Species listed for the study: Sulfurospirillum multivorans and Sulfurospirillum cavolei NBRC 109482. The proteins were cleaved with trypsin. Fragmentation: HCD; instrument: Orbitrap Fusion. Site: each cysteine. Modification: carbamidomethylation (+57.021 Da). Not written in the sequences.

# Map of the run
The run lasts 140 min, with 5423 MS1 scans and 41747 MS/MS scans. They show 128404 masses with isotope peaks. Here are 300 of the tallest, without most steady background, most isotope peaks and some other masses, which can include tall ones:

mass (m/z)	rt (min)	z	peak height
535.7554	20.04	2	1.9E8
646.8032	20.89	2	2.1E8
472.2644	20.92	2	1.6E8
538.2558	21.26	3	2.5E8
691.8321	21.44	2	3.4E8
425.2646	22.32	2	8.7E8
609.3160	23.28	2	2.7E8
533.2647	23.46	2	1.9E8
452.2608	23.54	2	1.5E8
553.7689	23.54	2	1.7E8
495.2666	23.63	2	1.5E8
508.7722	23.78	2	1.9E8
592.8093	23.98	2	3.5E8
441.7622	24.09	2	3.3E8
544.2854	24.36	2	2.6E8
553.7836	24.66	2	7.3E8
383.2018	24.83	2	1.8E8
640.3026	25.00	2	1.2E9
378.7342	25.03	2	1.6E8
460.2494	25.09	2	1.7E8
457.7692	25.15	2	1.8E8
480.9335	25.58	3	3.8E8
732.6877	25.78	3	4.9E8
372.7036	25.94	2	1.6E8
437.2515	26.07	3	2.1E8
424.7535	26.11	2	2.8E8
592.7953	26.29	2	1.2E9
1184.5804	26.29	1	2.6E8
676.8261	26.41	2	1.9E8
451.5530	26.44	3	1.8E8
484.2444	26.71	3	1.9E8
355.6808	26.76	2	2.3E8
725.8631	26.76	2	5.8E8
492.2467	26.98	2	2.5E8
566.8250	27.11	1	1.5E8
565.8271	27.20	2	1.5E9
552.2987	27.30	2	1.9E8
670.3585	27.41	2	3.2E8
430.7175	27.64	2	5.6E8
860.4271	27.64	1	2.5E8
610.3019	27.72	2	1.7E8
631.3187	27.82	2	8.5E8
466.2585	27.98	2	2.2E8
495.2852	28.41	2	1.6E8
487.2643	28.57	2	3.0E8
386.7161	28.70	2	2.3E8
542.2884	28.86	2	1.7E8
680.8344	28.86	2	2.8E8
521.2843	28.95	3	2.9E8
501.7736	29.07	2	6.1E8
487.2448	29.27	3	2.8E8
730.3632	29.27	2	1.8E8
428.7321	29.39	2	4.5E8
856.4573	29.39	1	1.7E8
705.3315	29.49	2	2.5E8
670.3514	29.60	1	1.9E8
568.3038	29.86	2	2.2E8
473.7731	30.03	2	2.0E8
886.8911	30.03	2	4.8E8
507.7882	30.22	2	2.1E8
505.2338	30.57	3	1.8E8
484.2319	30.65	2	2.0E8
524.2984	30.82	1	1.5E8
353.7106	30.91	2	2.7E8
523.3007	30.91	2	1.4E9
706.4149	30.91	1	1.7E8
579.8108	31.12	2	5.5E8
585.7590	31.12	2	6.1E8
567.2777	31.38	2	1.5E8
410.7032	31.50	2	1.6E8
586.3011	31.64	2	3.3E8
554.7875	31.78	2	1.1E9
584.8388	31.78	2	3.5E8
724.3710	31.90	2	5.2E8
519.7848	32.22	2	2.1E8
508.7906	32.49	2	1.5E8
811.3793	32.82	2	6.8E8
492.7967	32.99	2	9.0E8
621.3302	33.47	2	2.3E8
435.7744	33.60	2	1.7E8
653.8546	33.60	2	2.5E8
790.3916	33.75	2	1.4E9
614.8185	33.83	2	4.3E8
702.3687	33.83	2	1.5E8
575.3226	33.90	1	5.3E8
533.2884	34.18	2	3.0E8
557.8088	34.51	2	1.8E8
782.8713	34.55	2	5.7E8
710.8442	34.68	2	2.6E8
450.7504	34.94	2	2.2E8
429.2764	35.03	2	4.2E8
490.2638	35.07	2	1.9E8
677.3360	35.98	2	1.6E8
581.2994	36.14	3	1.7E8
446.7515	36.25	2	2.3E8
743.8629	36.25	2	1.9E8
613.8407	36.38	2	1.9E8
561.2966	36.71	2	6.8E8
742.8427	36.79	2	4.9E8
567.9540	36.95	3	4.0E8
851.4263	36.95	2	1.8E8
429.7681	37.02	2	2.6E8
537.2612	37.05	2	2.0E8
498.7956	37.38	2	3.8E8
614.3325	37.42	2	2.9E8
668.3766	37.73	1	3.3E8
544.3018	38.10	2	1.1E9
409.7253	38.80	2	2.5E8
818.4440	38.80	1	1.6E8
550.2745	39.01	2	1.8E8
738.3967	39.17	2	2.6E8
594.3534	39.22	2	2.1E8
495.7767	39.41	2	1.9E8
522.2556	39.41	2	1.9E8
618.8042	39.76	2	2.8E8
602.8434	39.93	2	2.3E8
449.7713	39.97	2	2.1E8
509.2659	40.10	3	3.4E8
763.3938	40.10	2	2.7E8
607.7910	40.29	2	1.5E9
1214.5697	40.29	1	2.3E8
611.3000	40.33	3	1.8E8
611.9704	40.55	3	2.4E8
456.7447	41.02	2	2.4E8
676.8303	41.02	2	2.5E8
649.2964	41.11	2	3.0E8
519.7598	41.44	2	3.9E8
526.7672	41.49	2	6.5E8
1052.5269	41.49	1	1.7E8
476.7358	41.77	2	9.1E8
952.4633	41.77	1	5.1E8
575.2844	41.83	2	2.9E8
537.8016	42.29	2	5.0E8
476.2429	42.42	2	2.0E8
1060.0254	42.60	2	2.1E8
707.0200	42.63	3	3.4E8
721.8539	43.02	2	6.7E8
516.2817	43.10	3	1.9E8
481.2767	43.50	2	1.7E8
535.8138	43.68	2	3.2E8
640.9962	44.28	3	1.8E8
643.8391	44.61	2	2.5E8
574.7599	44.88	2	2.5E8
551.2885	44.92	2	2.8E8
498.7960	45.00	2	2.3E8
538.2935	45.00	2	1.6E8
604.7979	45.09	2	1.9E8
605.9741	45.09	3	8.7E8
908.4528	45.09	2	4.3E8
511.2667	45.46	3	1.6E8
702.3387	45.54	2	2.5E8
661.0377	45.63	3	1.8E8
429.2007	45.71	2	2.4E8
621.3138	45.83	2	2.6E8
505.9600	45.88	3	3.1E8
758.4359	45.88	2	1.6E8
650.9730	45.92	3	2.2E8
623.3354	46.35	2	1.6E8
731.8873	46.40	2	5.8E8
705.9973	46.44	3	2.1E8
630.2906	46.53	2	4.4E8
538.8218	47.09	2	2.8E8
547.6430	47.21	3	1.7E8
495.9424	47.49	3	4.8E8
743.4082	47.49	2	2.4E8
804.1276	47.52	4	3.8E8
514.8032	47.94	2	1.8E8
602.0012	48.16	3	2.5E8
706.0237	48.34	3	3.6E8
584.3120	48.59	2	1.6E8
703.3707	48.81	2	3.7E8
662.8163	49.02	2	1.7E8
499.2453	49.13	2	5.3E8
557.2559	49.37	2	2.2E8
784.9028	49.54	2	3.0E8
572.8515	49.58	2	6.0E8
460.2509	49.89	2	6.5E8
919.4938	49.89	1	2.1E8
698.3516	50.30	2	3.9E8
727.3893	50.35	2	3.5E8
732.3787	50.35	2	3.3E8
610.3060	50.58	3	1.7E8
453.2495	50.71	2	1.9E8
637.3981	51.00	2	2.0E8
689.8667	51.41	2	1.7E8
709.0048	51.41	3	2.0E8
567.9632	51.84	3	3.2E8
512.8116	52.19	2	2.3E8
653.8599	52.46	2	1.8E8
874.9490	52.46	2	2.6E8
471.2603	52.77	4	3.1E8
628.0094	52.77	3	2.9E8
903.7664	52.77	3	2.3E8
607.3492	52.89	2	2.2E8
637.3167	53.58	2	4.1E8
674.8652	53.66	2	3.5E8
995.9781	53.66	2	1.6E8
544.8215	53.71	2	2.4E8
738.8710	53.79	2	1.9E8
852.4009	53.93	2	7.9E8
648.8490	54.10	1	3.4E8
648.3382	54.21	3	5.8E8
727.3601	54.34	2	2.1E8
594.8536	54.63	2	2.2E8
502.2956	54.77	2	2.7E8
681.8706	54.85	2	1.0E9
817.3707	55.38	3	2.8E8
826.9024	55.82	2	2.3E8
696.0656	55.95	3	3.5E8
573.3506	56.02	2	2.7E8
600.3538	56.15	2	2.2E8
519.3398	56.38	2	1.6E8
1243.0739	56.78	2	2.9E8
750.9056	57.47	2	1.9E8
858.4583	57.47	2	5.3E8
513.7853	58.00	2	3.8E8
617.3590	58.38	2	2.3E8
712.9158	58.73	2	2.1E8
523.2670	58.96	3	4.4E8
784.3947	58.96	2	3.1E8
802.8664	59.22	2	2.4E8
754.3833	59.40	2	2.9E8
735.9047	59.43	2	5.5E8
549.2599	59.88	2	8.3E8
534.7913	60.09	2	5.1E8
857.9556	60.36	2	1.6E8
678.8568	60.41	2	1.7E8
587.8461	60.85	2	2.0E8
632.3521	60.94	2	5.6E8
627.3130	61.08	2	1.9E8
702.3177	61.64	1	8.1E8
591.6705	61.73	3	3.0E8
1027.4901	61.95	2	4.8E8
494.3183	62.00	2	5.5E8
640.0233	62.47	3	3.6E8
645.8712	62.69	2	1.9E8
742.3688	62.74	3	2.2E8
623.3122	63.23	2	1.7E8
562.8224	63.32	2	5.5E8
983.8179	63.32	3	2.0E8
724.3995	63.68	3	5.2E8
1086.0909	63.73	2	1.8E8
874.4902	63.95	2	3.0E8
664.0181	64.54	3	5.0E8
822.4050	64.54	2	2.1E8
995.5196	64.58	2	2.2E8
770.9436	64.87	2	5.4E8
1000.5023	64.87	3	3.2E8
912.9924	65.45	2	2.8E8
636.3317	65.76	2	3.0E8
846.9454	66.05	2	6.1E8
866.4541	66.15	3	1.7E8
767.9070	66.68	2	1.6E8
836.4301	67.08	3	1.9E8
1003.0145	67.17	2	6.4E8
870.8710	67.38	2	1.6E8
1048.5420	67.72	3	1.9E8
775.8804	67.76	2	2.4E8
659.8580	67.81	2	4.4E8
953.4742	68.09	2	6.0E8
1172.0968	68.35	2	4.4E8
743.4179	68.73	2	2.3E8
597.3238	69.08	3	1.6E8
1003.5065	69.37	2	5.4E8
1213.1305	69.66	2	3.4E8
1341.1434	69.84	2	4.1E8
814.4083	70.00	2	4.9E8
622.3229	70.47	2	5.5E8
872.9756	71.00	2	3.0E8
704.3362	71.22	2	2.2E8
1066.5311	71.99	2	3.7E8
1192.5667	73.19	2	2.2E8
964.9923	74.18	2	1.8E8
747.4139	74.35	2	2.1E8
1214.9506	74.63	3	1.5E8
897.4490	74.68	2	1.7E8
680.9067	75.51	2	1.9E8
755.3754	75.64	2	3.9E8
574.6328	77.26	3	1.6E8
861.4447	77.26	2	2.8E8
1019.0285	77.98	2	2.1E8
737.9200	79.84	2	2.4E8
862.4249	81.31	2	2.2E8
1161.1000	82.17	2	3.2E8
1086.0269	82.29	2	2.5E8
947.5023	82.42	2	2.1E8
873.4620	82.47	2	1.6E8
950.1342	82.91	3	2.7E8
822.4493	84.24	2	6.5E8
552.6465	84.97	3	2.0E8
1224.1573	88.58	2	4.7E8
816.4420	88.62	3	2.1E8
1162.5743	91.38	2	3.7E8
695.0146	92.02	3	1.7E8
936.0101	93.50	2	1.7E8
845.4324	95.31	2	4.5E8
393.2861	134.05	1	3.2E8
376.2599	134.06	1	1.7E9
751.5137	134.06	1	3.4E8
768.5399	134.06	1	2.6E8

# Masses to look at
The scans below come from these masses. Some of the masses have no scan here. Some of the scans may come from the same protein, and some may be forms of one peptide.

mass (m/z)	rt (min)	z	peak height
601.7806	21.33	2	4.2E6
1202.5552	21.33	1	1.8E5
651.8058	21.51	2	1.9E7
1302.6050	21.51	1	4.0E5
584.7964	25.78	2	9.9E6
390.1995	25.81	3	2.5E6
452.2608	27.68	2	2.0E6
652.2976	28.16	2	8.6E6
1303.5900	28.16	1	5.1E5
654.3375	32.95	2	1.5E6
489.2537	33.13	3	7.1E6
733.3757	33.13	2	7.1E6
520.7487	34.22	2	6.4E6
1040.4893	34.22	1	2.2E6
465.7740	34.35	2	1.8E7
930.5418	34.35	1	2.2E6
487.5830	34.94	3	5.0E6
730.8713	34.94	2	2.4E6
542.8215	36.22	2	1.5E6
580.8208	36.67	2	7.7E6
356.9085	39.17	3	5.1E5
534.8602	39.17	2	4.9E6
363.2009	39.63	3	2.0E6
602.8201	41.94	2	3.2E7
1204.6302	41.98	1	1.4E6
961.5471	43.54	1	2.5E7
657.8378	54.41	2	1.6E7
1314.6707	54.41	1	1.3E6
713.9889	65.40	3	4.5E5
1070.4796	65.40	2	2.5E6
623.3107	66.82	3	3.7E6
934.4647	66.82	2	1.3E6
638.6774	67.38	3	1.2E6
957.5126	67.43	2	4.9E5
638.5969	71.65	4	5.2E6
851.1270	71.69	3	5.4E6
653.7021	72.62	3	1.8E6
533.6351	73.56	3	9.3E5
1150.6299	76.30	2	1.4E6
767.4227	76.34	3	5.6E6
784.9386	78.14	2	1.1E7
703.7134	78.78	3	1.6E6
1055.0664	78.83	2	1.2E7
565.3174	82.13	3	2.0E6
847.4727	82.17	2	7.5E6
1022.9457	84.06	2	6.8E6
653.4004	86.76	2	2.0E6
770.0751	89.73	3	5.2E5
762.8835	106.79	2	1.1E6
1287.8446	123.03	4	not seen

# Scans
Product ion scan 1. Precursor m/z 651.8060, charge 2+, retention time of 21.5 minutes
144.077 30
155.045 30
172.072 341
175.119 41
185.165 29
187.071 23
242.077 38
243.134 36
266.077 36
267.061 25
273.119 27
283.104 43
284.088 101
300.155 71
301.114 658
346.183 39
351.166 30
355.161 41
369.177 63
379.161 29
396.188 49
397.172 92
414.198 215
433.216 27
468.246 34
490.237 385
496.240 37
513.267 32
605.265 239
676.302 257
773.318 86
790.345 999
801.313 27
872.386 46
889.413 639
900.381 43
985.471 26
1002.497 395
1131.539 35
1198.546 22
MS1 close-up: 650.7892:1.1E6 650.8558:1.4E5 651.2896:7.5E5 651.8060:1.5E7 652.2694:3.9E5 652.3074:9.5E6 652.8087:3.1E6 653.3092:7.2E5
Match: NGELVNADGSGNR
Certainty: 0.99
Could also be: nothing close
Fragment annotation: 175.119 is y1, 346.183 is y3, 433.216 is y4, 490.237 is y5, 605.265 is y6, 676.302 is y7, 790.345 is y8, 889.413 is y9, 1002.497 is y10, 1131.539 is y11, 172.072 is b2, 301.114 is b3, 414.198 is b4, 513.267 is b5, 773.318 is y8-17, 872.386 is y9-17, 985.471 is y10-17, 155.045 is b2-17, 283.104 is b3-18, 284.088 is b3-17, 396.188 is b4-18, 397.172 is b4-17, 496.240 is b5-17, 144.077 is a2, 273.119 is a3, 187.071 is int GE, 243.134 is int EL, 300.155 is int GEL

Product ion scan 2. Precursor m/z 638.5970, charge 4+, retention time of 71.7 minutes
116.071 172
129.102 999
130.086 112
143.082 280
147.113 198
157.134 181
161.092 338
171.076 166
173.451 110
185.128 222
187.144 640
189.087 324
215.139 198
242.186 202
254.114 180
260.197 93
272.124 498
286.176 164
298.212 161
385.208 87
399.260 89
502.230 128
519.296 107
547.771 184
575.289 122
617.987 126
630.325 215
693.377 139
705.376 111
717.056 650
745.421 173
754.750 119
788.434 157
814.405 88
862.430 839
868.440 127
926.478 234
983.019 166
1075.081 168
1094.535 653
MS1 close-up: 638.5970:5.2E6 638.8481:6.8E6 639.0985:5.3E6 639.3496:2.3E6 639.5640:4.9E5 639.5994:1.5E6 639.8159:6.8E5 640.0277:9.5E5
Match: STTIALLKPFQEKPEYWGMAIK
Certainty: 0.99
Could also be: nothing close
Fragment annotation: 147.113 is y1, 260.197 is y2, 519.296 is y5, 705.376 is y6, 868.440 is y7, 1094.535 is y9, 547.771 is y9^2+, 862.430 is y14^2+, 575.289 is y14^3+, 926.478 is y15^2+, 617.987 is y15^3+, 983.019 is y16^2+, 693.377 is y17^3+, 1075.081 is y18^2+, 717.056 is y18^3+, 754.750 is y19^3+, 788.434 is y20^3+, 189.087 is b2, 129.102 is y1-18, 130.086 is y1-17, 242.186 is y2-18, 171.076 is b2-18, 272.124 is b3-18, 385.208 is b4-18, 161.092 is a2, 157.134 is int IA-28, 185.128 is int IA, 187.144 is int TI-28, 215.139 is int TI, 286.176 is int TIA, 298.212 is int IAL, 399.260 is int TIAL, 502.230 is int PFQE, 630.325 is int PFQEK

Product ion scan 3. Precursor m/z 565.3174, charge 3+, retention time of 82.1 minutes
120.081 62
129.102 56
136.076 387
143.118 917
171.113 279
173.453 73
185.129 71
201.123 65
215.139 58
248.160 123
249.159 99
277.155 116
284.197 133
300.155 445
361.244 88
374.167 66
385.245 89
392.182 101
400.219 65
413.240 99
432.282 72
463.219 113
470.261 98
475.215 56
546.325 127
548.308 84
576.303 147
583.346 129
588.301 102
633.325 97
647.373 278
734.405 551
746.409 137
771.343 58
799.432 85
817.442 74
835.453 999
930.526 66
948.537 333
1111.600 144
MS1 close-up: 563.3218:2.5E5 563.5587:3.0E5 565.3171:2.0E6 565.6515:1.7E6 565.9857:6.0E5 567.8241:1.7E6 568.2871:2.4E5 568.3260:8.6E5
Match: GILADLYITSTNALTK
Certainty: 0.99
Could also be: nothing close
Fragment annotation: 248.160 is y2, 361.244 is y3, 432.282 is y4, 546.325 is y5, 647.373 is y6, 734.405 is y7, 835.453 is y8, 948.537 is y9, 1111.600 is y10, 171.113 is b2, 284.197 is b3, 470.261 is b5, 583.346 is b6, 746.409 is b7, 129.102 is y1-18, 817.442 is y8-18, 930.526 is y9-18, 143.118 is a2, 185.129 is int LA, 215.139 is int IT, 249.159 is int LY-28, 277.155 is int LY, 300.155 is int LAD, 374.167 is int STNA, 392.182 is int DLY, 400.219 is int TNAL, 413.240 is int ILAD, 463.219 is int ADLY, 136.076 is Imm-Y

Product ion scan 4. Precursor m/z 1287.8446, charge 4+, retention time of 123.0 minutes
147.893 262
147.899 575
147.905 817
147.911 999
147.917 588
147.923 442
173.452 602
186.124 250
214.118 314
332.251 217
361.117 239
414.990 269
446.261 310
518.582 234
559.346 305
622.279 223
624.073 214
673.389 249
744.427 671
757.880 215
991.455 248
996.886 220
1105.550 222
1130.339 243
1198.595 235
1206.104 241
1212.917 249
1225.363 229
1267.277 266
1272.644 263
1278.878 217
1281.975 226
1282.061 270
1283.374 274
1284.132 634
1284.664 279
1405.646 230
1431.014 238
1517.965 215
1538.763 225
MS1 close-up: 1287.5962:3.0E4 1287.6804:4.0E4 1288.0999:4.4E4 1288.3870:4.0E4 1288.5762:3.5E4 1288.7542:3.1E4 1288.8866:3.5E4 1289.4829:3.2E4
Match: no confident match

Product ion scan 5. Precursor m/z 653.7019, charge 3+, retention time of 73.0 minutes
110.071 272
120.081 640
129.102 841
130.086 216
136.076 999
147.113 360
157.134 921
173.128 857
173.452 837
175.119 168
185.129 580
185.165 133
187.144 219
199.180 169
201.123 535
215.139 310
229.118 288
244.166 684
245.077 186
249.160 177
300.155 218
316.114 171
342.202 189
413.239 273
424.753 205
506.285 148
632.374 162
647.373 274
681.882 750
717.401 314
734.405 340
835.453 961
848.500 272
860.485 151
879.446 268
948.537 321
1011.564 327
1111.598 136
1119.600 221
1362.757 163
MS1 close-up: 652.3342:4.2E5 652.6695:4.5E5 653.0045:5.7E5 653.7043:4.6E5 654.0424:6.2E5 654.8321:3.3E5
Compared with scan 3, this peptide measures about 265.15 Da heavier. Shared peaks include scan 3's y6, y7, y8, y9 and y10. Shifted by that mass: that scan's b6 to 848.500 (b8 here), b7 to 1011.564 (b9 here).
Match: HKGILADLYITSTNALTK
Certainty: 0.90
Could also be: nothing close
Fragment annotation: 147.113 is y1, 647.373 is y6, 734.405 is y7, 835.453 is y8, 948.537 is y9, 1111.598 is y10, 848.500 is b8, 424.753 is b8^2+, 1011.564 is b9, 506.285 is b9^2+, 129.102 is y1-18, 130.086 is y1-17, 717.401 is b7-18, 300.155 is int LAD, 413.239 is int ILAD, 110.071 is Imm-H, 136.076 is Imm-Y

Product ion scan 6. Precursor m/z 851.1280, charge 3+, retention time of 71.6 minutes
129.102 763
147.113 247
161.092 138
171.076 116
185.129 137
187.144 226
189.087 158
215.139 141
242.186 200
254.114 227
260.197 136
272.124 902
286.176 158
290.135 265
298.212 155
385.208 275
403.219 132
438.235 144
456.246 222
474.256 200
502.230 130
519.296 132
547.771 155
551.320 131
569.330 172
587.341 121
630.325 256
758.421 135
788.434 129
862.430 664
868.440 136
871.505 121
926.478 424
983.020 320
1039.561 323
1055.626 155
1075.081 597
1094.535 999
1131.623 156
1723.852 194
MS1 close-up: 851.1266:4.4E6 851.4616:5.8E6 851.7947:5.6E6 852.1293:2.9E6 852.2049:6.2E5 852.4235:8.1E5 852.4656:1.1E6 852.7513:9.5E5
Same neutral mass as scan 2, at another charge and at about the same time. The peaks in common include that scan's y7, y9, y9^2+, y14^2+, y15^2+, y16^2+, y18^2+ and y20^3+.
Match: STTIALLKPFQEKPEYWGMAIK
Certainty: 0.99
Could also be: nothing close
Fragment annotation: 147.113 is y1, 260.197 is y2, 519.296 is y5, 868.440 is y7, 1094.535 is y9, 547.771 is y9^2+, 1723.852 is y14, 862.430 is y14^2+, 926.478 is y15^2+, 983.020 is y16^2+, 1039.561 is y17^2+, 1075.081 is y18^2+, 1131.623 is y19^2+, 788.434 is y20^3+, 189.087 is b2, 290.135 is b3, 403.219 is b4, 474.256 is b5, 587.341 is b6, 129.102 is y1-18, 242.186 is y2-18, 171.076 is b2-18, 272.124 is b3-18, 385.208 is b4-18, 456.246 is b5-18, 569.330 is b6-18, 161.092 is a2, 185.129 is int IA, 187.144 is int TI-28, 215.139 is int TI, 286.176 is int TIA, 298.212 is int IAL, 502.230 is int PFQE, 630.325 is int PFQEK

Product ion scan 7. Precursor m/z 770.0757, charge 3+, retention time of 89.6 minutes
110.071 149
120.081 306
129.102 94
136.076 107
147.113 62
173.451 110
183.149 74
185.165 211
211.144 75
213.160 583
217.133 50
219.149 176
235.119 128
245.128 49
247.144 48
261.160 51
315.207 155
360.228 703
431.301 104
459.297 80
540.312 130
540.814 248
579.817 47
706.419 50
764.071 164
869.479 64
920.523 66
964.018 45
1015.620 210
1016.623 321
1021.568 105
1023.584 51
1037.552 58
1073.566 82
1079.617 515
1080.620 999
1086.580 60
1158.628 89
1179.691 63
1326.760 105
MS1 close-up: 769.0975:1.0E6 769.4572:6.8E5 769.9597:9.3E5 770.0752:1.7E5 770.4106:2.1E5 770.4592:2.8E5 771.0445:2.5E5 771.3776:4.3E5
Match: HPFLEIDQAVHTYLQEIVR
Certainty: 0.90
Could also be: nothing close
Fragment annotation: 920.523 is y7, 1021.568 is y8, 1158.628 is y9, 579.817 is y9^2+, 964.018 is y16^2+, 1037.552 is y17^2+, 235.119 is b2, 764.071 is precursor-18^3+, 110.071 is Imm-H, 120.081 is Imm-F, 136.076 is Imm-Y

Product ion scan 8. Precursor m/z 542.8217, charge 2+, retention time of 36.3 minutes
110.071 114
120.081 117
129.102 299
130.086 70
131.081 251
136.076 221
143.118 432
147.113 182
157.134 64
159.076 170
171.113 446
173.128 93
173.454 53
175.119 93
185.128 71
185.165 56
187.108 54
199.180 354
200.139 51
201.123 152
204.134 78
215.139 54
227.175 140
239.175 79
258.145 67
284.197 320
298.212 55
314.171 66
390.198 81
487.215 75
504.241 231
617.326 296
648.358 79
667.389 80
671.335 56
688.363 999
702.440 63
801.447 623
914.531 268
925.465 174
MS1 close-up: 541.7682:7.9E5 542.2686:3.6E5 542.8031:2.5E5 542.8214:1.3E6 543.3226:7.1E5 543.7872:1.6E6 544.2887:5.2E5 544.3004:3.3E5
Match: AVIIAINNEK
Certainty: 0.99
Could also be: nothing close
Fragment annotation: 147.113 is y1, 390.198 is y3, 504.241 is y4, 617.326 is y5, 688.363 is y6, 801.447 is y7, 914.531 is y8, 171.113 is b2, 284.197 is b3, 129.102 is y1-18, 130.086 is y1-17, 258.145 is y2-18, 487.215 is y4-17, 671.335 is y6-17, 143.118 is a2, 157.134 is int IA-28, 185.128 is int IA, 199.180 is int II-28, 227.175 is int II, 298.212 is int IIA

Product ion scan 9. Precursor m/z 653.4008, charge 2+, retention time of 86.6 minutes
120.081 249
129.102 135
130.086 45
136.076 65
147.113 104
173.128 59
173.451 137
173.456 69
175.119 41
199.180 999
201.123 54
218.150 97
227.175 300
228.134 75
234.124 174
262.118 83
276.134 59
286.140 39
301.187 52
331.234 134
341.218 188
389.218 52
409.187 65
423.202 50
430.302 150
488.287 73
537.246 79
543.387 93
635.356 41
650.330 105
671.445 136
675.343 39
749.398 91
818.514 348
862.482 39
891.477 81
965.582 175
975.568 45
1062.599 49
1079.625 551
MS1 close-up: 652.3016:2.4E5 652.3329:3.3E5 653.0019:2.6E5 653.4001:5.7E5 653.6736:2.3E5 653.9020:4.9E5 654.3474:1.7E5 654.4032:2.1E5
Match: LINFFQIVLAK
Certainty: 0.99
Could also be: nothing close
Fragment annotation: 147.113 is y1, 218.150 is y2, 331.234 is y3, 430.302 is y4, 543.387 is y5, 671.445 is y6, 818.514 is y7, 965.582 is y8, 1079.625 is y9, 227.175 is b2, 341.218 is b3, 488.287 is b4, 635.356 is b5, 975.568 is b8, 129.102 is y1-18, 130.086 is y1-17, 201.123 is y2-17, 1062.599 is y9-17, 199.180 is a2, 228.134 is int IN, 234.124 is int NF-28, 262.118 is int NF, 276.134 is int FQ, 389.218 is int FQI, 409.187 is int NFF, 423.202 is int FFQ, 537.246 is int NFFQ, 120.081 is Imm-F

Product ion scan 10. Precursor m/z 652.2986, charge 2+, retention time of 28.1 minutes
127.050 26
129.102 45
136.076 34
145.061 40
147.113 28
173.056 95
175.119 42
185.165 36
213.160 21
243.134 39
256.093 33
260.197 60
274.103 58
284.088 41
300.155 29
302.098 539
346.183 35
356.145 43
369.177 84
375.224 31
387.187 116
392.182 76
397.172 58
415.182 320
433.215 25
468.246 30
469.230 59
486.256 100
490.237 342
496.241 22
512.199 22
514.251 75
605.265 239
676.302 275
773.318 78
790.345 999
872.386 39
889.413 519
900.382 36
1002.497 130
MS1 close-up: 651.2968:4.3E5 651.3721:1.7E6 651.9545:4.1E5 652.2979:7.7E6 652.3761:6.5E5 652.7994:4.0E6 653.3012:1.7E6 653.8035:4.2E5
Relative to scan 1, this peptide measures about 0.99 Da heavier. The peaks in common include that scan's y3, y4, y5, y6, y7, y8, y9 and y10. Shifted by that mass: scan 1's b2 to 173.056, b3 to 302.098, b4 to 415.182, b5 to 514.251.
Match: N(+0.98)GELVNADGSGNR
Certainty: 0.99
Could also be: nothing close
Fragment annotation: 175.119 is y1, 346.183 is y3, 433.215 is y4, 490.237 is y5, 605.265 is y6, 676.302 is y7, 790.345 is y8, 889.413 is y9, 1002.497 is y10, 173.056 is b2, 302.098 is b3, 415.182 is b4, 514.251 is b5, 773.318 is y8-17, 872.386 is y9-17, 284.088 is b3-18, 397.172 is b4-18, 496.241 is b5-18, 145.061 is a2, 274.103 is a3, 387.187 is a4, 486.256 is a5, 185.165 is int LV-28, 213.160 is int LV, 243.134 is int EL, 300.155 is int GEL

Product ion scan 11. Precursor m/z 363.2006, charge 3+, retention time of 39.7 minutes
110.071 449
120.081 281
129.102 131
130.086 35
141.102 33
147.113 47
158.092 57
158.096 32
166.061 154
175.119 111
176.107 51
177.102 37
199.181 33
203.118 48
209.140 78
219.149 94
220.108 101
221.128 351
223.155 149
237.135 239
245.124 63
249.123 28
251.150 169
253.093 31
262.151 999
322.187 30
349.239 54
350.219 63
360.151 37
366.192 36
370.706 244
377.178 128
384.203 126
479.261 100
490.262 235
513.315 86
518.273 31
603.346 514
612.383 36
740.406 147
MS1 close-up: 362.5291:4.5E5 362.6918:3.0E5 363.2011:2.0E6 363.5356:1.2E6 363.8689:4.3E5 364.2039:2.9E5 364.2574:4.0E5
Match: TFVHLIDSR
Certainty: 0.99
Could also be: nothing close
Fragment annotation: 175.119 is y1, 262.151 is y2, 377.178 is y3, 490.262 is y4, 603.346 is y5, 740.406 is y6, 370.706 is y6^2+, 249.123 is b2, 158.092 is y1-17, 245.124 is y2-17, 360.151 is y3-17, 221.128 is a2, 209.140 is int VH-28, 223.155 is int HL-28, 237.135 is int VH, 251.150 is int HL, 350.219 is int VHL, 384.203 is int FVH, 479.261 is int HLID, 110.071 is Imm-H, 120.081 is Imm-F

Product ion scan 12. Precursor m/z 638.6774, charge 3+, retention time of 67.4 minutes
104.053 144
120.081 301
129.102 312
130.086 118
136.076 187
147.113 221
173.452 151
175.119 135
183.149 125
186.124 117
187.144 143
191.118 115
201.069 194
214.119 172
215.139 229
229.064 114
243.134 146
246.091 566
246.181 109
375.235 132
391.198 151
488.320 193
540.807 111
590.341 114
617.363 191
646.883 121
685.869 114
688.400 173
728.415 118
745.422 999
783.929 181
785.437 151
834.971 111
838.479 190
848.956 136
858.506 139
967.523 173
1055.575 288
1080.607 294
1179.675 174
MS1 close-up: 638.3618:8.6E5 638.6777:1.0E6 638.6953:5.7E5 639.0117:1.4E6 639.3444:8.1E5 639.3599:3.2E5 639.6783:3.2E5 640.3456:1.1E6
Match: MNVNYLVLEHDINLVK
Certainty: 0.99
Could also be: nothing close
Fragment annotation: 147.113 is y1, 246.181 is y2, 838.479 is y7, 967.523 is y8, 1080.607 is y9, 540.807 is y9^2+, 1179.675 is y10, 590.341 is y10^2+, 646.883 is y11^2+, 728.415 is y12^2+, 785.437 is y13^2+, 834.971 is y14^2+, 246.091 is b2, 129.102 is y1-18, 130.086 is y1-17, 229.064 is b2-17, 391.198 is int NYL, 104.053 is Imm-M, 136.076 is Imm-Y

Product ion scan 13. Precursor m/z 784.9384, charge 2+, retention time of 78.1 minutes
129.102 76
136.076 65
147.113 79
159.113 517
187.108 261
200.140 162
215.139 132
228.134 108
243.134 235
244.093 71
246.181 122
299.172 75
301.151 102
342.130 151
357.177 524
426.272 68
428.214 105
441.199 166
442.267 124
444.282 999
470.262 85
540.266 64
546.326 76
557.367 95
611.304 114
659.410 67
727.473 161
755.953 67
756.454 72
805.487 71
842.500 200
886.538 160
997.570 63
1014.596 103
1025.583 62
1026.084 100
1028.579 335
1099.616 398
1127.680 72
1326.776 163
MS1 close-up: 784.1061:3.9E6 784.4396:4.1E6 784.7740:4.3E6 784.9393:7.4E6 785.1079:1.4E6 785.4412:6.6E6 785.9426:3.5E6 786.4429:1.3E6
Match: IENIAWDGLIPSLK
Certainty: 0.99
Could also be: nothing close
Fragment annotation: 147.113 is y1, 444.282 is y4, 557.367 is y5, 727.473 is y7, 842.500 is y8, 1028.579 is y9, 1099.616 is y10, 243.134 is b2, 357.177 is b3, 470.262 is b4, 129.102 is y1-18, 426.272 is y4-18, 215.139 is a2, 442.267 is a4, 200.140 is int NI-28, 228.134 is int NI, 244.093 is int EN, 299.172 is int NIA, 428.214 is int ENIA

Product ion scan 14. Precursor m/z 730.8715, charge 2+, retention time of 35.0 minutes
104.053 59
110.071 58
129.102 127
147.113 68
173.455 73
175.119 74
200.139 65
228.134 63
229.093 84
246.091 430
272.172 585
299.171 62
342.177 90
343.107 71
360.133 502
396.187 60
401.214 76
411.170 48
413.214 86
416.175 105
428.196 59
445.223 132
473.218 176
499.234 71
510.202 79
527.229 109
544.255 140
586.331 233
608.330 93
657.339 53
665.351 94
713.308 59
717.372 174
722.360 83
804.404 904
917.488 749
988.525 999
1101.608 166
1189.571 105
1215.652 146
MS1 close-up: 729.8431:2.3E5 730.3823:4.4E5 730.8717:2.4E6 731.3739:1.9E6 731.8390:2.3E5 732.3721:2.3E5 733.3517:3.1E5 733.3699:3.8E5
Match: MNNLAISMGKEPR
Certainty: 0.99
Could also be: nothing close
Fragment annotation: 175.119 is y1, 272.172 is y2, 401.214 is y3, 586.331 is y5, 717.372 is y6, 804.404 is y7, 917.488 is y8, 988.525 is y9, 1101.608 is y10, 1215.652 is y11, 608.330 is y11^2+, 665.351 is y12^2+, 246.091 is b2, 360.133 is b3, 473.218 is b4, 544.255 is b5, 657.339 is b6, 1189.571 is b11, 343.107 is b3-17, 527.229 is b5-17, 445.223 is a4, 722.360 is precursor-17^2+, 200.139 is int NL-28, 228.134 is int NL, 229.093 is int NN, 299.171 is int NLA, 342.177 is int NNL, 413.214 is int NNLA, 104.053 is Imm-M

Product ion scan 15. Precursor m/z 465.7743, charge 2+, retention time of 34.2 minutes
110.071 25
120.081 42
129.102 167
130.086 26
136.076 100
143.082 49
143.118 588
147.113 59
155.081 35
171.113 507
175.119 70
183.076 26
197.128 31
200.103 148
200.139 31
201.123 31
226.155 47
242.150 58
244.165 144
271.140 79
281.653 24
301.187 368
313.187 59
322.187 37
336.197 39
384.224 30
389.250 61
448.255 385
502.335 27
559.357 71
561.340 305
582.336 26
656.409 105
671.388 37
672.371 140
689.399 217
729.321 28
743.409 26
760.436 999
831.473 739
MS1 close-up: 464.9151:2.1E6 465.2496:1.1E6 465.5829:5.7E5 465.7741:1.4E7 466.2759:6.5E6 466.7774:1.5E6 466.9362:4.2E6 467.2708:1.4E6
Match: VAAQIFGPK
Certainty: 0.99
Could also be: nothing close
Fragment annotation: 147.113 is y1, 244.165 is y2, 301.187 is y3, 448.255 is y4, 561.340 is y5, 689.399 is y6, 760.436 is y7, 831.473 is y8, 171.113 is b2, 242.150 is b3, 129.102 is y1-18, 130.086 is y1-17, 226.155 is y2-18, 672.371 is y6-17, 743.409 is y7-17, 143.118 is a2, 143.082 is int AA, 155.081 is int GP, 200.103 is int AQ, 271.140 is int AAQ, 313.187 is int AQI, 384.224 is int AAQI, 120.081 is Imm-F
Another precursor seems to contribute: FKGEM(+15.99)QPGITLR (3+), giving 175.119 is y1, 389.250 is y3, 502.335 is y4, 559.357 is y5, 656.409 is y6

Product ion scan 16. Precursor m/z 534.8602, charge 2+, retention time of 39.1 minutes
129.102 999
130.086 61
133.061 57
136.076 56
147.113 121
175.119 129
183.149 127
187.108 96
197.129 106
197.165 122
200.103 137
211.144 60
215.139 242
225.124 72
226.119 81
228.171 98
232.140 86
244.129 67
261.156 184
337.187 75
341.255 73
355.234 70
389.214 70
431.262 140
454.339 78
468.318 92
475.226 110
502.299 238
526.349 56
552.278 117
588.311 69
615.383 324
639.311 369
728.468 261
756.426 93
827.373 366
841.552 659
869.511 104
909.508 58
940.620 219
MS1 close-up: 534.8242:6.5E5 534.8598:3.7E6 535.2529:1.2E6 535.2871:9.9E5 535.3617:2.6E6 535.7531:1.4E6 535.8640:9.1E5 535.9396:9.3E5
Match: KVLIIAGINK
Certainty: 0.99
Could also be: nothing close
Fragment annotation: 147.113 is y1, 261.156 is y2, 431.262 is y4, 502.299 is y5, 615.383 is y6, 728.468 is y7, 841.552 is y8, 940.620 is y9, 228.171 is b2, 341.255 is b3, 454.339 is b4, 129.102 is y1-18, 130.086 is y1-17, 244.129 is y2-17, 211.144 is b2-17, 526.349 is precursor-17^2+, 355.234 is int IIAG

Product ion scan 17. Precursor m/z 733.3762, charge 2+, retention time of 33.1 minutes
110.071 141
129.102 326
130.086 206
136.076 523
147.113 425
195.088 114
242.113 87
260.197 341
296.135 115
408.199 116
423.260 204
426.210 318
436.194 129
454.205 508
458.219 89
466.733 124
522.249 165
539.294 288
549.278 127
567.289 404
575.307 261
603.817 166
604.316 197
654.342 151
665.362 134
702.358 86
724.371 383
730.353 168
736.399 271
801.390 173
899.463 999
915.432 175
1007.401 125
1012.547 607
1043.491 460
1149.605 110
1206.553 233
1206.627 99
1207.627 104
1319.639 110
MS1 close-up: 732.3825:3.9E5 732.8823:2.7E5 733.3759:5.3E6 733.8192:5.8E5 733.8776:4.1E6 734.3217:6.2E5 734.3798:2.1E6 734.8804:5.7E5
Match: GTTGHIYANQYLK
Certainty: 0.99
Could also be: nothing close
Fragment annotation: 147.113 is y1, 260.197 is y2, 423.260 is y3, 665.362 is y5, 736.399 is y6, 899.463 is y7, 1012.547 is y8, 1149.605 is y9, 575.307 is y9^2+, 1206.627 is y10, 603.817 is y10^2+, 654.342 is y11^2+, 454.205 is b5, 567.289 is b6, 730.353 is b7, 801.390 is b8, 915.432 is b9, 458.219 is b9^2+, 1043.491 is b10, 522.249 is b10^2+, 1206.553 is b11, 1319.639 is b12, 129.102 is y1-18, 130.086 is y1-17, 242.113 is b3-18, 436.194 is b5-18, 549.278 is b6-18, 426.210 is a5, 539.294 is a6, 702.358 is a7, 724.371 is precursor-18^2+, 195.088 is int GH, 296.135 is int TGH, 110.071 is Imm-H, 136.076 is Imm-Y, 604.316 is y10^2+ M+1, 1207.627 is y10 M+1

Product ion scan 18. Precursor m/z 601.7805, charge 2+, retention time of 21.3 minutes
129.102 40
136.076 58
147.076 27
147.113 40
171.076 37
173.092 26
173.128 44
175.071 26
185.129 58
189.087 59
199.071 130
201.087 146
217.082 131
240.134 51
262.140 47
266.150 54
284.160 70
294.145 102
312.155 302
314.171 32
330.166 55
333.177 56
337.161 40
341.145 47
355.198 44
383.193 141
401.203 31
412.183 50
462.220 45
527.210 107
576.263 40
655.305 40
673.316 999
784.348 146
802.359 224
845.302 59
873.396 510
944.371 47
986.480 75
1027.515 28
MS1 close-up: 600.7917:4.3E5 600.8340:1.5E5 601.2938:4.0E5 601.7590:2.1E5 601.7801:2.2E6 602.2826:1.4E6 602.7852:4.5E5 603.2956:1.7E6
Match: ESIAEPNEADK
Certainty: 0.99
Could also be: nothing close
Fragment annotation: 147.113 is y1, 262.140 is y2, 333.177 is y3, 462.220 is y4, 576.263 is y5, 673.316 is y6, 337.161 is y6^2+, 802.359 is y7, 873.396 is y8, 986.480 is y9, 217.082 is b2, 330.166 is b3, 401.203 is b4, 129.102 is y1-18, 655.305 is y6-18, 784.348 is y7-18, 199.071 is b2-18, 312.155 is b3-18, 383.193 is b4-18, 189.087 is a2, 173.092 is int AE-28, 185.129 is int IA, 201.087 is int AE, 314.171 is int IAE, 341.145 is int EPN, 412.183 is int AEPN, 527.210 is int PNEAD

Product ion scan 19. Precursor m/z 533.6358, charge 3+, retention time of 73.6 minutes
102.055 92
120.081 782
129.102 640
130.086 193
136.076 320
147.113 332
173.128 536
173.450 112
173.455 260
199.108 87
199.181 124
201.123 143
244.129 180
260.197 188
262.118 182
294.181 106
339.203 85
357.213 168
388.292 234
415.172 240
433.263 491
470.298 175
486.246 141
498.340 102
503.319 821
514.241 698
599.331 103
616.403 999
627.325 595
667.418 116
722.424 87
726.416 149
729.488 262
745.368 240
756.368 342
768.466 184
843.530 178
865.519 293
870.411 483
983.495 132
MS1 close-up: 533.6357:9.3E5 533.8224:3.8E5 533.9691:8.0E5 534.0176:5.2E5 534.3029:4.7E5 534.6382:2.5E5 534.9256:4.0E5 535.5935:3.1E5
Match: unknown

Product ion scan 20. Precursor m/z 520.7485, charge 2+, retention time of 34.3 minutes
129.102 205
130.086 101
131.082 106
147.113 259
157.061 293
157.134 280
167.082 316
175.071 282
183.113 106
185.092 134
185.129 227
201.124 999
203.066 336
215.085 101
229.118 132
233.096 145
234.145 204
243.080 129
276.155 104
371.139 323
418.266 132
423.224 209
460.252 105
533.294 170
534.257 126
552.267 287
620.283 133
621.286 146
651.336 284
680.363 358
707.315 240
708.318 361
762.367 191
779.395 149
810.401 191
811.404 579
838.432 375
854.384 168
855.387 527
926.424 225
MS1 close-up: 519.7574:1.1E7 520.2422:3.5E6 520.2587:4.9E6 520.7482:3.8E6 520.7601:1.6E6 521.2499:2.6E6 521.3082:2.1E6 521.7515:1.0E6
Match: SDGTFDALSK
Certainty: 0.99
Could also be: nothing close
Fragment annotation: 147.113 is y1, 234.145 is y2, 418.266 is y4, 533.294 is y5, 680.363 is y6, 838.432 is y8, 203.066 is b2, 129.102 is y1-18, 130.086 is y1-17, 175.071 is a2

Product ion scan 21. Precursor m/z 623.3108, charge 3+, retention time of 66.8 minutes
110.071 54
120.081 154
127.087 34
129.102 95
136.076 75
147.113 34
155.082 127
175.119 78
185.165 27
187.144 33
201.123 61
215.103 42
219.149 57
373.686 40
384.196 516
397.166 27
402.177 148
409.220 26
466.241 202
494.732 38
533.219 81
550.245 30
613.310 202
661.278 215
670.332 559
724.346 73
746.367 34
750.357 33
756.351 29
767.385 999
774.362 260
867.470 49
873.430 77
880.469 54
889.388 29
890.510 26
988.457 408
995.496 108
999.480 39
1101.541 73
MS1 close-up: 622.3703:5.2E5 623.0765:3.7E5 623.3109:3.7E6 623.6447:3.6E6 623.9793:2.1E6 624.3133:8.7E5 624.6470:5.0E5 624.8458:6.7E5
Match: TYHMQLVDLPGFGYAR
Certainty: 0.99
Could also be: nothing close
Fragment annotation: 175.119 is y1, 409.220 is y3, 466.241 is y4, 613.310 is y5, 670.332 is y6, 767.385 is y7, 384.196 is y7^2+, 880.469 is y8, 995.496 is y9, 402.177 is b3, 533.219 is b4, 661.278 is b5, 774.362 is b6, 873.430 is b7, 988.457 is b8, 494.732 is b8^2+, 1101.541 is b9, 750.357 is y7-17, 756.351 is b6-18, 746.367 is a6, 127.087 is int PG-28, 155.082 is int PG, 215.103 is int VD, 397.166 is int HMQ, 110.071 is Imm-H, 120.081 is Imm-F, 136.076 is Imm-Y

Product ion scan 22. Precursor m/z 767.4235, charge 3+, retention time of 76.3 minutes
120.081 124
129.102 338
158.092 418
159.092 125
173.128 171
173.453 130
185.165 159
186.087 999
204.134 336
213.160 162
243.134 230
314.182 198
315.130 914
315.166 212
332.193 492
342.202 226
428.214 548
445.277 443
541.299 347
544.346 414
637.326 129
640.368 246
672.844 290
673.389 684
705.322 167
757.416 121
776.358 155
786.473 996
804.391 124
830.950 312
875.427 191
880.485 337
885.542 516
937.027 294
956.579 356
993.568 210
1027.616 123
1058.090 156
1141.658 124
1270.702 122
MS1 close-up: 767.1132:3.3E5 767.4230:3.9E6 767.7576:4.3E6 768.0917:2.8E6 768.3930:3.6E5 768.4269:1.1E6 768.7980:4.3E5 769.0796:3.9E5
Match: NAELLVFDKENAAVLEVIQGK
Certainty: 0.99
Could also be: nothing close
Fragment annotation: 204.134 is y2, 332.193 is y3, 445.277 is y4, 544.346 is y5, 673.389 is y6, 786.473 is y7, 885.542 is y8, 956.579 is y9, 1027.616 is y10, 1141.658 is y11, 1270.702 is y12, 757.416 is y14^2+, 830.950 is y15^2+, 880.485 is y16^2+, 937.027 is y17^2+, 993.568 is y18^2+, 1058.090 is y19^2+, 186.087 is b2, 315.130 is b3, 428.214 is b4, 541.299 is b5, 640.368 is b6, 637.326 is b11^2+, 672.844 is b12^2+, 129.102 is y1-18, 314.182 is y3-18, 315.166 is y3-17, 158.092 is a2, 185.165 is int LV-28, 213.160 is int LV, 243.134 is int EL, 342.202 is int VLE, 120.081 is Imm-F

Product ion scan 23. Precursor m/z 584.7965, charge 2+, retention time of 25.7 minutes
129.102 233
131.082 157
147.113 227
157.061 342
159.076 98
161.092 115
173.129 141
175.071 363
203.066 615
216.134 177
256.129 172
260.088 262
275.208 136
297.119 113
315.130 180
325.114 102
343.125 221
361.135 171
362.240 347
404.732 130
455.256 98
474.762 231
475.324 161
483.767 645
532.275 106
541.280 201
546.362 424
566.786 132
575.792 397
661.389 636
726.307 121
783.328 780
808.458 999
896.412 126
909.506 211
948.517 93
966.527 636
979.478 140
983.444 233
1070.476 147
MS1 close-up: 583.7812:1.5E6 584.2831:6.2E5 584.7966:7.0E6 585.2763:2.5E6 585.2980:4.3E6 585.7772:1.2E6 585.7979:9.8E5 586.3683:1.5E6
Compared with scan 20, the neutral mass is about 128.10 Da heavier. The peaks in common include that scan's b2 and y1. Shifted by that mass: scan 20's y2 to 362.240 (y3 here), y4 to 546.362 (y5 here), y5 to 661.389 (y6 here), y6 to 808.458 (y7 here), y8 to 966.527 (y9 here).
Match: SDGTFDALSKK
Certainty: 0.99
Could also be: nothing close
Fragment annotation: 147.113 is y1, 275.208 is y2, 362.240 is y3, 475.324 is y4, 546.362 is y5, 661.389 is y6, 808.458 is y7, 404.732 is y7^2+, 909.506 is y8, 455.256 is y8^2+, 966.527 is y9, 483.767 is y9^2+, 541.280 is y10^2+, 203.066 is b2, 260.088 is b3, 361.135 is b4, 129.102 is y1-18, 948.517 is y9-18, 474.762 is y9-18^2+, 532.275 is y10-18^2+, 343.125 is b4-18, 175.071 is a2, 575.792 is precursor-18^2+, 131.082 is int GT-28, 159.076 is int GT, 216.134 is int SK

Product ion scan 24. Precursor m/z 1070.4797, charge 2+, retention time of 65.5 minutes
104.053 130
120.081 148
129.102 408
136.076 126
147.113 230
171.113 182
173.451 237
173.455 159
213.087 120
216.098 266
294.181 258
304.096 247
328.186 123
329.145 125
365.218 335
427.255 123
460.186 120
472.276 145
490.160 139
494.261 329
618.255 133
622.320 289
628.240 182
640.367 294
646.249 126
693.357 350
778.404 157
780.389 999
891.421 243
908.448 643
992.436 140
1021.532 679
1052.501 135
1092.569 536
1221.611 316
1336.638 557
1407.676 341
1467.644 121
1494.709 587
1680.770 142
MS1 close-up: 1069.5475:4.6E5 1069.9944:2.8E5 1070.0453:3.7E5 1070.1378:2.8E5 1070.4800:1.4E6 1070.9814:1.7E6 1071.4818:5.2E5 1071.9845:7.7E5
Match: GVMGDGESADEALQSAQEAFK
Certainty: 0.99
Could also be: nothing close
Fragment annotation: 147.113 is y1, 294.181 is y2, 365.218 is y3, 494.261 is y4, 622.320 is y5, 693.357 is y6, 780.389 is y7, 908.448 is y8, 1021.532 is y9, 1092.569 is y10, 1221.611 is y11, 1336.638 is y12, 1407.676 is y13, 1494.709 is y14, 1680.770 is y16, 992.436 is y19^2+, 460.186 is b5, 646.249 is b7, 891.421 is y8-17, 628.240 is b7-18, 129.102 is a2, 618.255 is a7, 216.098 is int QS, 304.096 is int MGD, 329.145 is int AQE, 104.053 is Imm-M, 120.081 is Imm-F

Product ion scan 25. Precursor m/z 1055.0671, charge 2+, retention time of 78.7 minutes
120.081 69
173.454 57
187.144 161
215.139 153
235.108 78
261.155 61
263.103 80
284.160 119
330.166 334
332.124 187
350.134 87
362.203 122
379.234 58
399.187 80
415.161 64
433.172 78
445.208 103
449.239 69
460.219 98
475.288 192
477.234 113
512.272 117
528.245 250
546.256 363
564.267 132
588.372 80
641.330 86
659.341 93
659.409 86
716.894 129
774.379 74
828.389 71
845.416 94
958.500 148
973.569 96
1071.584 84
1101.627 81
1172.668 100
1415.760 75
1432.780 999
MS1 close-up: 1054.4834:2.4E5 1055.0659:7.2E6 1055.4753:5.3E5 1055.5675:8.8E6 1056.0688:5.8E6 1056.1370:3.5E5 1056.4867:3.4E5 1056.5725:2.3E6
Match: TIDFSIPYAQSNLAILTNK
Certainty: 0.99
Could also be: nothing close
Fragment annotation: 261.155 is y2, 362.203 is y3, 475.288 is y4, 588.372 is y5, 659.409 is y6, 973.569 is y9, 1101.627 is y10, 1172.668 is y11, 1432.780 is y13, 716.894 is y13^2+, 215.139 is b2, 330.166 is b3, 477.234 is b4, 564.267 is b5, 1415.760 is y13-17, 546.256 is b5-18, 659.341 is b6-18, 187.144 is a2, 449.239 is a4, 235.108 is int FS, 263.103 is int DF, 332.124 is int DFS-18, 350.134 is int DFS, 460.219 is int PYAQ, 120.081 is Imm-F

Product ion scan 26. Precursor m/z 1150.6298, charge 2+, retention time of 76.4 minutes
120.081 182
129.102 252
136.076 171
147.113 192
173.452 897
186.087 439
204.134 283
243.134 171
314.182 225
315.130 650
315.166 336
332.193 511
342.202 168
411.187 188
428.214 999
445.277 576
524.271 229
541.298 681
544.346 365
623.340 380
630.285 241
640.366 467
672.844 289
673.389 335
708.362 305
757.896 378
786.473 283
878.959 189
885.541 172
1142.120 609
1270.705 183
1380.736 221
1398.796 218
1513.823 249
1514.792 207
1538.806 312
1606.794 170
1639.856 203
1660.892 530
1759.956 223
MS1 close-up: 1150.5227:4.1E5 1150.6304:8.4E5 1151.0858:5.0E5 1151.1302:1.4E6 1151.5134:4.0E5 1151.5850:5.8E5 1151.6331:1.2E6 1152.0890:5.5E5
Same neutral mass as scan 22, at another charge and at about the same time. Shared peaks include scan 22's y2, y3, y4, y5, y6, y7, y8 and y12.
Match: NAELLVFDKENAAVLEVIQGK
Certainty: 0.99
Could also be: nothing close
Fragment annotation: 147.113 is y1, 204.134 is y2, 332.193 is y3, 445.277 is y4, 544.346 is y5, 673.389 is y6, 786.473 is y7, 885.541 is y8, 1270.705 is y12, 1398.796 is y13, 1513.823 is y14, 1660.892 is y15, 1759.956 is y16, 186.087 is b2, 315.130 is b3, 428.214 is b4, 541.298 is b5, 640.366 is b6, 672.844 is b12^2+, 708.362 is b13^2+, 1514.792 is b14, 757.896 is b14^2+, 878.959 is b16^2+, 129.102 is y1-18, 314.182 is y3-18, 315.166 is y3-17, 411.187 is b4-17, 524.271 is b5-17, 623.340 is b6-17, 1142.120 is precursor-17^2+, 243.134 is int EL, 342.202 is int VLE, 120.081 is Imm-F

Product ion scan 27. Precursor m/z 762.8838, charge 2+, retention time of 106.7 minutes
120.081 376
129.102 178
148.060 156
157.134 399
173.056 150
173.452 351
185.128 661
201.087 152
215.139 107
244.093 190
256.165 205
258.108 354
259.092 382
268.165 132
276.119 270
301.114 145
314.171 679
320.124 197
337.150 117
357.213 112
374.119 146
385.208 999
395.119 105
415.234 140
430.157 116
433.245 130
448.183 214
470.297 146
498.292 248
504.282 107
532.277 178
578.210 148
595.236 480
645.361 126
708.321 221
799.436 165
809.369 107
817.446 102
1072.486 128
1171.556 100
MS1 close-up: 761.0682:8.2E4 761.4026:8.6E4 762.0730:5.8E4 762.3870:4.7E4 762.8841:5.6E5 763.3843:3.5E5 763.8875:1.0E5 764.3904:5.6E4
Match: ALEAIFATLFGDQE
Certainty: 0.99
Could also be: nothing close
Fragment annotation: 148.060 is y1, 276.119 is y2, 595.236 is y5, 708.321 is y6, 809.369 is y7, 185.128 is b2, 314.171 is b3, 385.208 is b4, 498.292 is b5, 645.361 is b6, 817.446 is b8, 258.108 is y2-18, 259.092 is y2-17, 374.119 is y3-17, 430.157 is y4-18, 578.210 is y5-17, 799.436 is b8-18, 157.134 is a2, 357.213 is a4, 470.297 is a5, 173.056 is int GD, 201.087 is int EA, 215.139 is int TL, 244.093 is int DQ, 301.114 is int GDQ, 320.124 is int FGD, 433.245 is int IFAT, 448.183 is int FGDQ, 120.081 is Imm-F

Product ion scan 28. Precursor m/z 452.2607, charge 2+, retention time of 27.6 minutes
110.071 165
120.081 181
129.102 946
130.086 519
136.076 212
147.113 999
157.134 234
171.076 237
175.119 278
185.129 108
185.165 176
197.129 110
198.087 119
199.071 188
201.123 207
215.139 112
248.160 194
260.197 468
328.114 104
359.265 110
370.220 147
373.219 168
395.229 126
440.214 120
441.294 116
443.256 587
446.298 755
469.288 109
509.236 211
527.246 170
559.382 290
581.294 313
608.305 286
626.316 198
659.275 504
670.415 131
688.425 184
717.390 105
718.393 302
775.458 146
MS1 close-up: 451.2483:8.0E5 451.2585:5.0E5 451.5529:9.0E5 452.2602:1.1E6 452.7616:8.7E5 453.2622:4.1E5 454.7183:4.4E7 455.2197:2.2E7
Match: QSEISVIK
Certainty: 0.99
Could also be: nothing close
Fragment annotation: 147.113 is y1, 260.197 is y2, 359.265 is y3, 446.298 is y4, 559.382 is y5, 688.425 is y6, 775.458 is y7, 129.102 is y1-18, 130.086 is y1-17, 215.139 is y4-17^2+, 670.415 is y6-18, 198.087 is b2-18, 199.071 is b2-17, 328.114 is b3-17, 440.214 is b4-18, 527.246 is b5-18, 626.316 is b6-18, 443.256 is precursor-18^2+, 201.123 is int IS

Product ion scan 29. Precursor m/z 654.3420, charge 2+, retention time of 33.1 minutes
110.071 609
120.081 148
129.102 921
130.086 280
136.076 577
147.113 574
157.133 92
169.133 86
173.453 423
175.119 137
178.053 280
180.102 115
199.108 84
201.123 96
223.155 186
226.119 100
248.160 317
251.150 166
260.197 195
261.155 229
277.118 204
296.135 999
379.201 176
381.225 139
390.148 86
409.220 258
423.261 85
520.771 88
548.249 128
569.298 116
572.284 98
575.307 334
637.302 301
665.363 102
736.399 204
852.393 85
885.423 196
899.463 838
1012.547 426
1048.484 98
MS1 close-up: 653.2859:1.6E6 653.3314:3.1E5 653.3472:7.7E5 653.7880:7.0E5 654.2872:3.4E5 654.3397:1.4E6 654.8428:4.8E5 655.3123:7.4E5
Compared with scan 17, the neutral mass is about 158.07 Da lighter. Recurring here: that scan's y1, y2, y3, y5, y6, y7, y8 and y9^2+. Shifted by that mass: that scan's b5 to 296.135 (b3 here), b6 to 409.220 (b4 here), b7 to 572.284 (b5 here), b10 to 885.423 (b8 here), b11 to 1048.484 (b9 here).
Match: TGHIYANQYLK
Certainty: 0.99
Could also be: nothing close
Fragment annotation: 147.113 is y1, 260.197 is y2, 423.261 is y3, 665.363 is y5, 736.399 is y6, 899.463 is y7, 1012.547 is y8, 575.307 is y9^2+, 296.135 is b3, 409.220 is b4, 572.284 is b5, 885.423 is b8, 1048.484 is b9, 129.102 is y1-18, 130.086 is y1-17, 381.225 is a4, 223.155 is int HI-28, 251.150 is int HI, 110.071 is Imm-H, 136.076 is Imm-Y

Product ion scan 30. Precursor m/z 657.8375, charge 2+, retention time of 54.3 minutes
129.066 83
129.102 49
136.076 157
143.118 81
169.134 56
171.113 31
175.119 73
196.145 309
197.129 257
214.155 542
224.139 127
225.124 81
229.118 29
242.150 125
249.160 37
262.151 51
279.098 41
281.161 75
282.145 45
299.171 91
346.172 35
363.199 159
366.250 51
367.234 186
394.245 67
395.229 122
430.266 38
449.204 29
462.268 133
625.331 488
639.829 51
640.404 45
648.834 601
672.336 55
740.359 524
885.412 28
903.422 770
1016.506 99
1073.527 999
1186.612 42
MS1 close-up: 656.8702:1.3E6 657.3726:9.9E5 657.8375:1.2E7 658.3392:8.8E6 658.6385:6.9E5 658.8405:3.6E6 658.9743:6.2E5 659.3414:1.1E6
Match: QIGLYDYVTSR
Certainty: 0.99
Could also be: nothing close
Fragment annotation: 175.119 is y1, 262.151 is y2, 363.199 is y3, 462.268 is y4, 625.331 is y5, 740.359 is y6, 903.422 is y7, 1016.506 is y8, 1073.527 is y9, 1186.612 is y10, 242.150 is b2, 299.171 is b3, 346.172 is y3-17, 885.412 is y7-18, 224.139 is b2-18, 225.124 is b2-17, 281.161 is b3-18, 282.145 is b3-17, 394.245 is b4-18, 395.229 is b4-17, 672.336 is b6-18, 214.155 is a2, 648.834 is precursor-18^2+, 143.118 is int IG-28, 171.113 is int IG, 279.098 is int YD, 449.204 is int GLYD, 136.076 is Imm-Y

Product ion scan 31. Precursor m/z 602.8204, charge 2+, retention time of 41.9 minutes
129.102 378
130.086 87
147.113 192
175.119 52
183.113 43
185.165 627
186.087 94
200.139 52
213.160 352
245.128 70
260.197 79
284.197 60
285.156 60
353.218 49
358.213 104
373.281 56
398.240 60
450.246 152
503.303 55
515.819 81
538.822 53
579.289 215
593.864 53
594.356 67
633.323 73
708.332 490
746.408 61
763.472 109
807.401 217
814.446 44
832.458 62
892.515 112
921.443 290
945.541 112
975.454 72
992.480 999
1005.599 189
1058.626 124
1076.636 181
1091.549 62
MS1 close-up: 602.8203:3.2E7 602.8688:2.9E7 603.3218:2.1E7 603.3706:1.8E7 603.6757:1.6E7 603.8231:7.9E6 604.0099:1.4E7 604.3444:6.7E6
Match: LVANVEEGFAR
Certainty: 0.99
Could also be: nothing close
Fragment annotation: 175.119 is y1, 450.246 is y4, 579.289 is y5, 708.332 is y6, 807.401 is y7, 921.443 is y8, 992.480 is y9, 1091.549 is y10, 213.160 is b2, 284.197 is b3, 398.240 is b4, 975.454 is y9-17, 185.165 is a2, 186.087 is int AN, 285.156 is int VAN
Another precursor seems to contribute: KALEFKDIIK (2+), giving 147.113 is y1, 200.139 is b2, 260.197 is y2, 373.281 is y3, 763.472 is y6, 832.458 is b7, 892.515 is y7, 945.541 is b8, 1005.599 is y8, 1058.626 is b9, 1076.636 is y9

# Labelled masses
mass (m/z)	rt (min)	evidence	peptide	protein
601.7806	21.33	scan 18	ESIAEPNEADK	HicB-like antitoxin of toxin-antitoxin system domain-containing protein (A0AA86ALH6)
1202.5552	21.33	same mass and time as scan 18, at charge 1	ESIAEPNEADK	HicB-like antitoxin of toxin-antitoxin system domain-containing protein (A0AA86ALH6)
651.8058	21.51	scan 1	NGELVNADGSGNR	LUD domain-containing protein (A0AA86AMC9)
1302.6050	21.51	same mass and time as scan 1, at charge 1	NGELVNADGSGNR	LUD domain-containing protein (A0AA86AMC9)
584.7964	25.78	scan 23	SDGTFDALSKK	Polar amino acid-binding periplasmic protein (A0AA86DZY4)
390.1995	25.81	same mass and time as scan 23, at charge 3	SDGTFDALSKK	Polar amino acid-binding periplasmic protein (A0AA86DZY4)
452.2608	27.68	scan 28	QSEISVIK	engB
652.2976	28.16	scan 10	N(+0.98)GELVNADGSGNR	LUD domain-containing protein (A0AA86AMC9)
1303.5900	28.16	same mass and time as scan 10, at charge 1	N(+0.98)GELVNADGSGNR	LUD domain-containing protein (A0AA86AMC9)
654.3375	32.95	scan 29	TGHIYANQYLK	Polar amino acid-binding periplasmic protein (A0AA86DZY4)
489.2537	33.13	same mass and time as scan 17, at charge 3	GTTGHIYANQYLK	Polar amino acid-binding periplasmic protein (A0AA86DZY4)
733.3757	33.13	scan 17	GTTGHIYANQYLK	Polar amino acid-binding periplasmic protein (A0AA86DZY4)
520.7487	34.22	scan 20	SDGTFDALSK	Polar amino acid-binding periplasmic protein (A0AA86DZY4)
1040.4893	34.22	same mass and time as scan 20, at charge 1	SDGTFDALSK	Polar amino acid-binding periplasmic protein (A0AA86DZY4)
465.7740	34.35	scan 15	VAAQIFGPK	LUD domain-containing protein (A0AA86AMC9)
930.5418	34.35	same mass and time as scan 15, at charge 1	VAAQIFGPK	LUD domain-containing protein (A0AA86AMC9)
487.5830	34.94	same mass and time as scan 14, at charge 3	MNNLAISMGKEPR	LUD domain-containing protein (A0AA86AMC9)
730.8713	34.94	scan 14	MNNLAISMGKEPR	LUD domain-containing protein (A0AA86AMC9)
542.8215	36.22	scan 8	AVIIAINNEK	kefB
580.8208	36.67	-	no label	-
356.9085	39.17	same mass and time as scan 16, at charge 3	KVLIIAGINK	LUD domain-containing protein (A0AA86AMC9)
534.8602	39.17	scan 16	KVLIIAGINK	LUD domain-containing protein (A0AA86AMC9)
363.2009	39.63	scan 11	TFVHLIDSR	engB
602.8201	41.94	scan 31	LVANVEEGFAR	LUD domain-containing protein (A0AA86AMC9)
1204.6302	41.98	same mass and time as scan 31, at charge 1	LVANVEEGFAR	LUD domain-containing protein (A0AA86AMC9)
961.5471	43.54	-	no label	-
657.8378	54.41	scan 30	QIGLYDYVTSR	LUD domain-containing protein (A0AA86AMC9)
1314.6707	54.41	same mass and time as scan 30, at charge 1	QIGLYDYVTSR	LUD domain-containing protein (A0AA86AMC9)
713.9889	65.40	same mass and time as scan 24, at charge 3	GVMGDGESADEALQSAQEAFK	HicB-like antitoxin of toxin-antitoxin system domain-containing protein (A0AA86ALH6)
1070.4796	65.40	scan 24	GVMGDGESADEALQSAQEAFK	HicB-like antitoxin of toxin-antitoxin system domain-containing protein (A0AA86ALH6)
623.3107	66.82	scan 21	TYHMQLVDLPGFGYAR	engB
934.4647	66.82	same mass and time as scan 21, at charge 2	TYHMQLVDLPGFGYAR	engB
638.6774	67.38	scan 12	MNVNYLVLEHDINLVK	kefB
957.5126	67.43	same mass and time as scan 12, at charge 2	MNVNYLVLEHDINLVK	kefB
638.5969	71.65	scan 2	STTIALLKPFQEKPEYWGMAIK	Polar amino acid-binding periplasmic protein (A0AA86DZY4)
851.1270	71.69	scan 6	STTIALLKPFQEKPEYWGMAIK	Polar amino acid-binding periplasmic protein (A0AA86DZY4)
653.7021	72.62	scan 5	HKGILADLYITSTNALTK	LUD domain-containing protein (A0AA86AMC9)
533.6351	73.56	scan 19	no label	-
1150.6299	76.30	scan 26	NAELLVFDKENAAVLEVIQGK	Polar amino acid-binding periplasmic protein (A0AA86DZY4)
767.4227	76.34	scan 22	NAELLVFDKENAAVLEVIQGK	Polar amino acid-binding periplasmic protein (A0AA86DZY4)
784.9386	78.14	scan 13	IENIAWDGLIPSLK	Polar amino acid-binding periplasmic protein (A0AA86DZY4)
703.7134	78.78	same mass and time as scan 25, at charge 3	TIDFSIPYAQSNLAILTNK	Polar amino acid-binding periplasmic protein (A0AA86DZY4)
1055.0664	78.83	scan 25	TIDFSIPYAQSNLAILTNK	Polar amino acid-binding periplasmic protein (A0AA86DZY4)
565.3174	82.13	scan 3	GILADLYITSTNALTK	LUD domain-containing protein (A0AA86AMC9)
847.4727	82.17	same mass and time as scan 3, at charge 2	GILADLYITSTNALTK	LUD domain-containing protein (A0AA86AMC9)
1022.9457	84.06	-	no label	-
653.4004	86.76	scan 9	LINFFQIVLAK	engB
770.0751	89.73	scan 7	HPFLEIDQAVHTYLQEIVR	engB
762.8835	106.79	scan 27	ALEAIFATLFGDQE	engB
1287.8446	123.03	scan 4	no label	-

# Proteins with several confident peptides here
- Scans 1, 3, 5, 10, 14, 15, 16, 30 and 31: 8 peptides of LUD domain-containing protein (SMUL_0980, A0AA86AMC9). These scans cover residues 48-58, 81-141 and 154-166 of its 198 residues.
- Scans 2, 6, 13, 17, 20, 22, 23, 25, 26 and 29: 8 peptides of Polar amino acid-binding periplasmic protein (SMUL_2075, A0AA86DZY4). These scans cover residues 67-80, 100-118, 140-173, 193-214 and 233-243 of its 261 residues.
- Scans 7, 9, 11, 21, 27 and 28: 6 peptides of Probable GTP-binding protein EngB (engB, A0AA86AKZ7). These scans cover residues 62-72, 76-91, 116-143, 160-167 and 187-200 of its 200 residues.
- Scans 8 and 12: 2 peptides of Glutathione-regulated potassium-efflux system protein KefB (kefB, A0AA86ANZ2). These scans cover residues 421-436 and 466-475 of its 536 residues.
- Scans 18 and 24: 2 peptides of HicB-like antitoxin of toxin-antitoxin system domain-containing protein (SMUL_0417, A0AA86ALH6). These scans cover residues 37-57 and 68-78 of its 119 residues.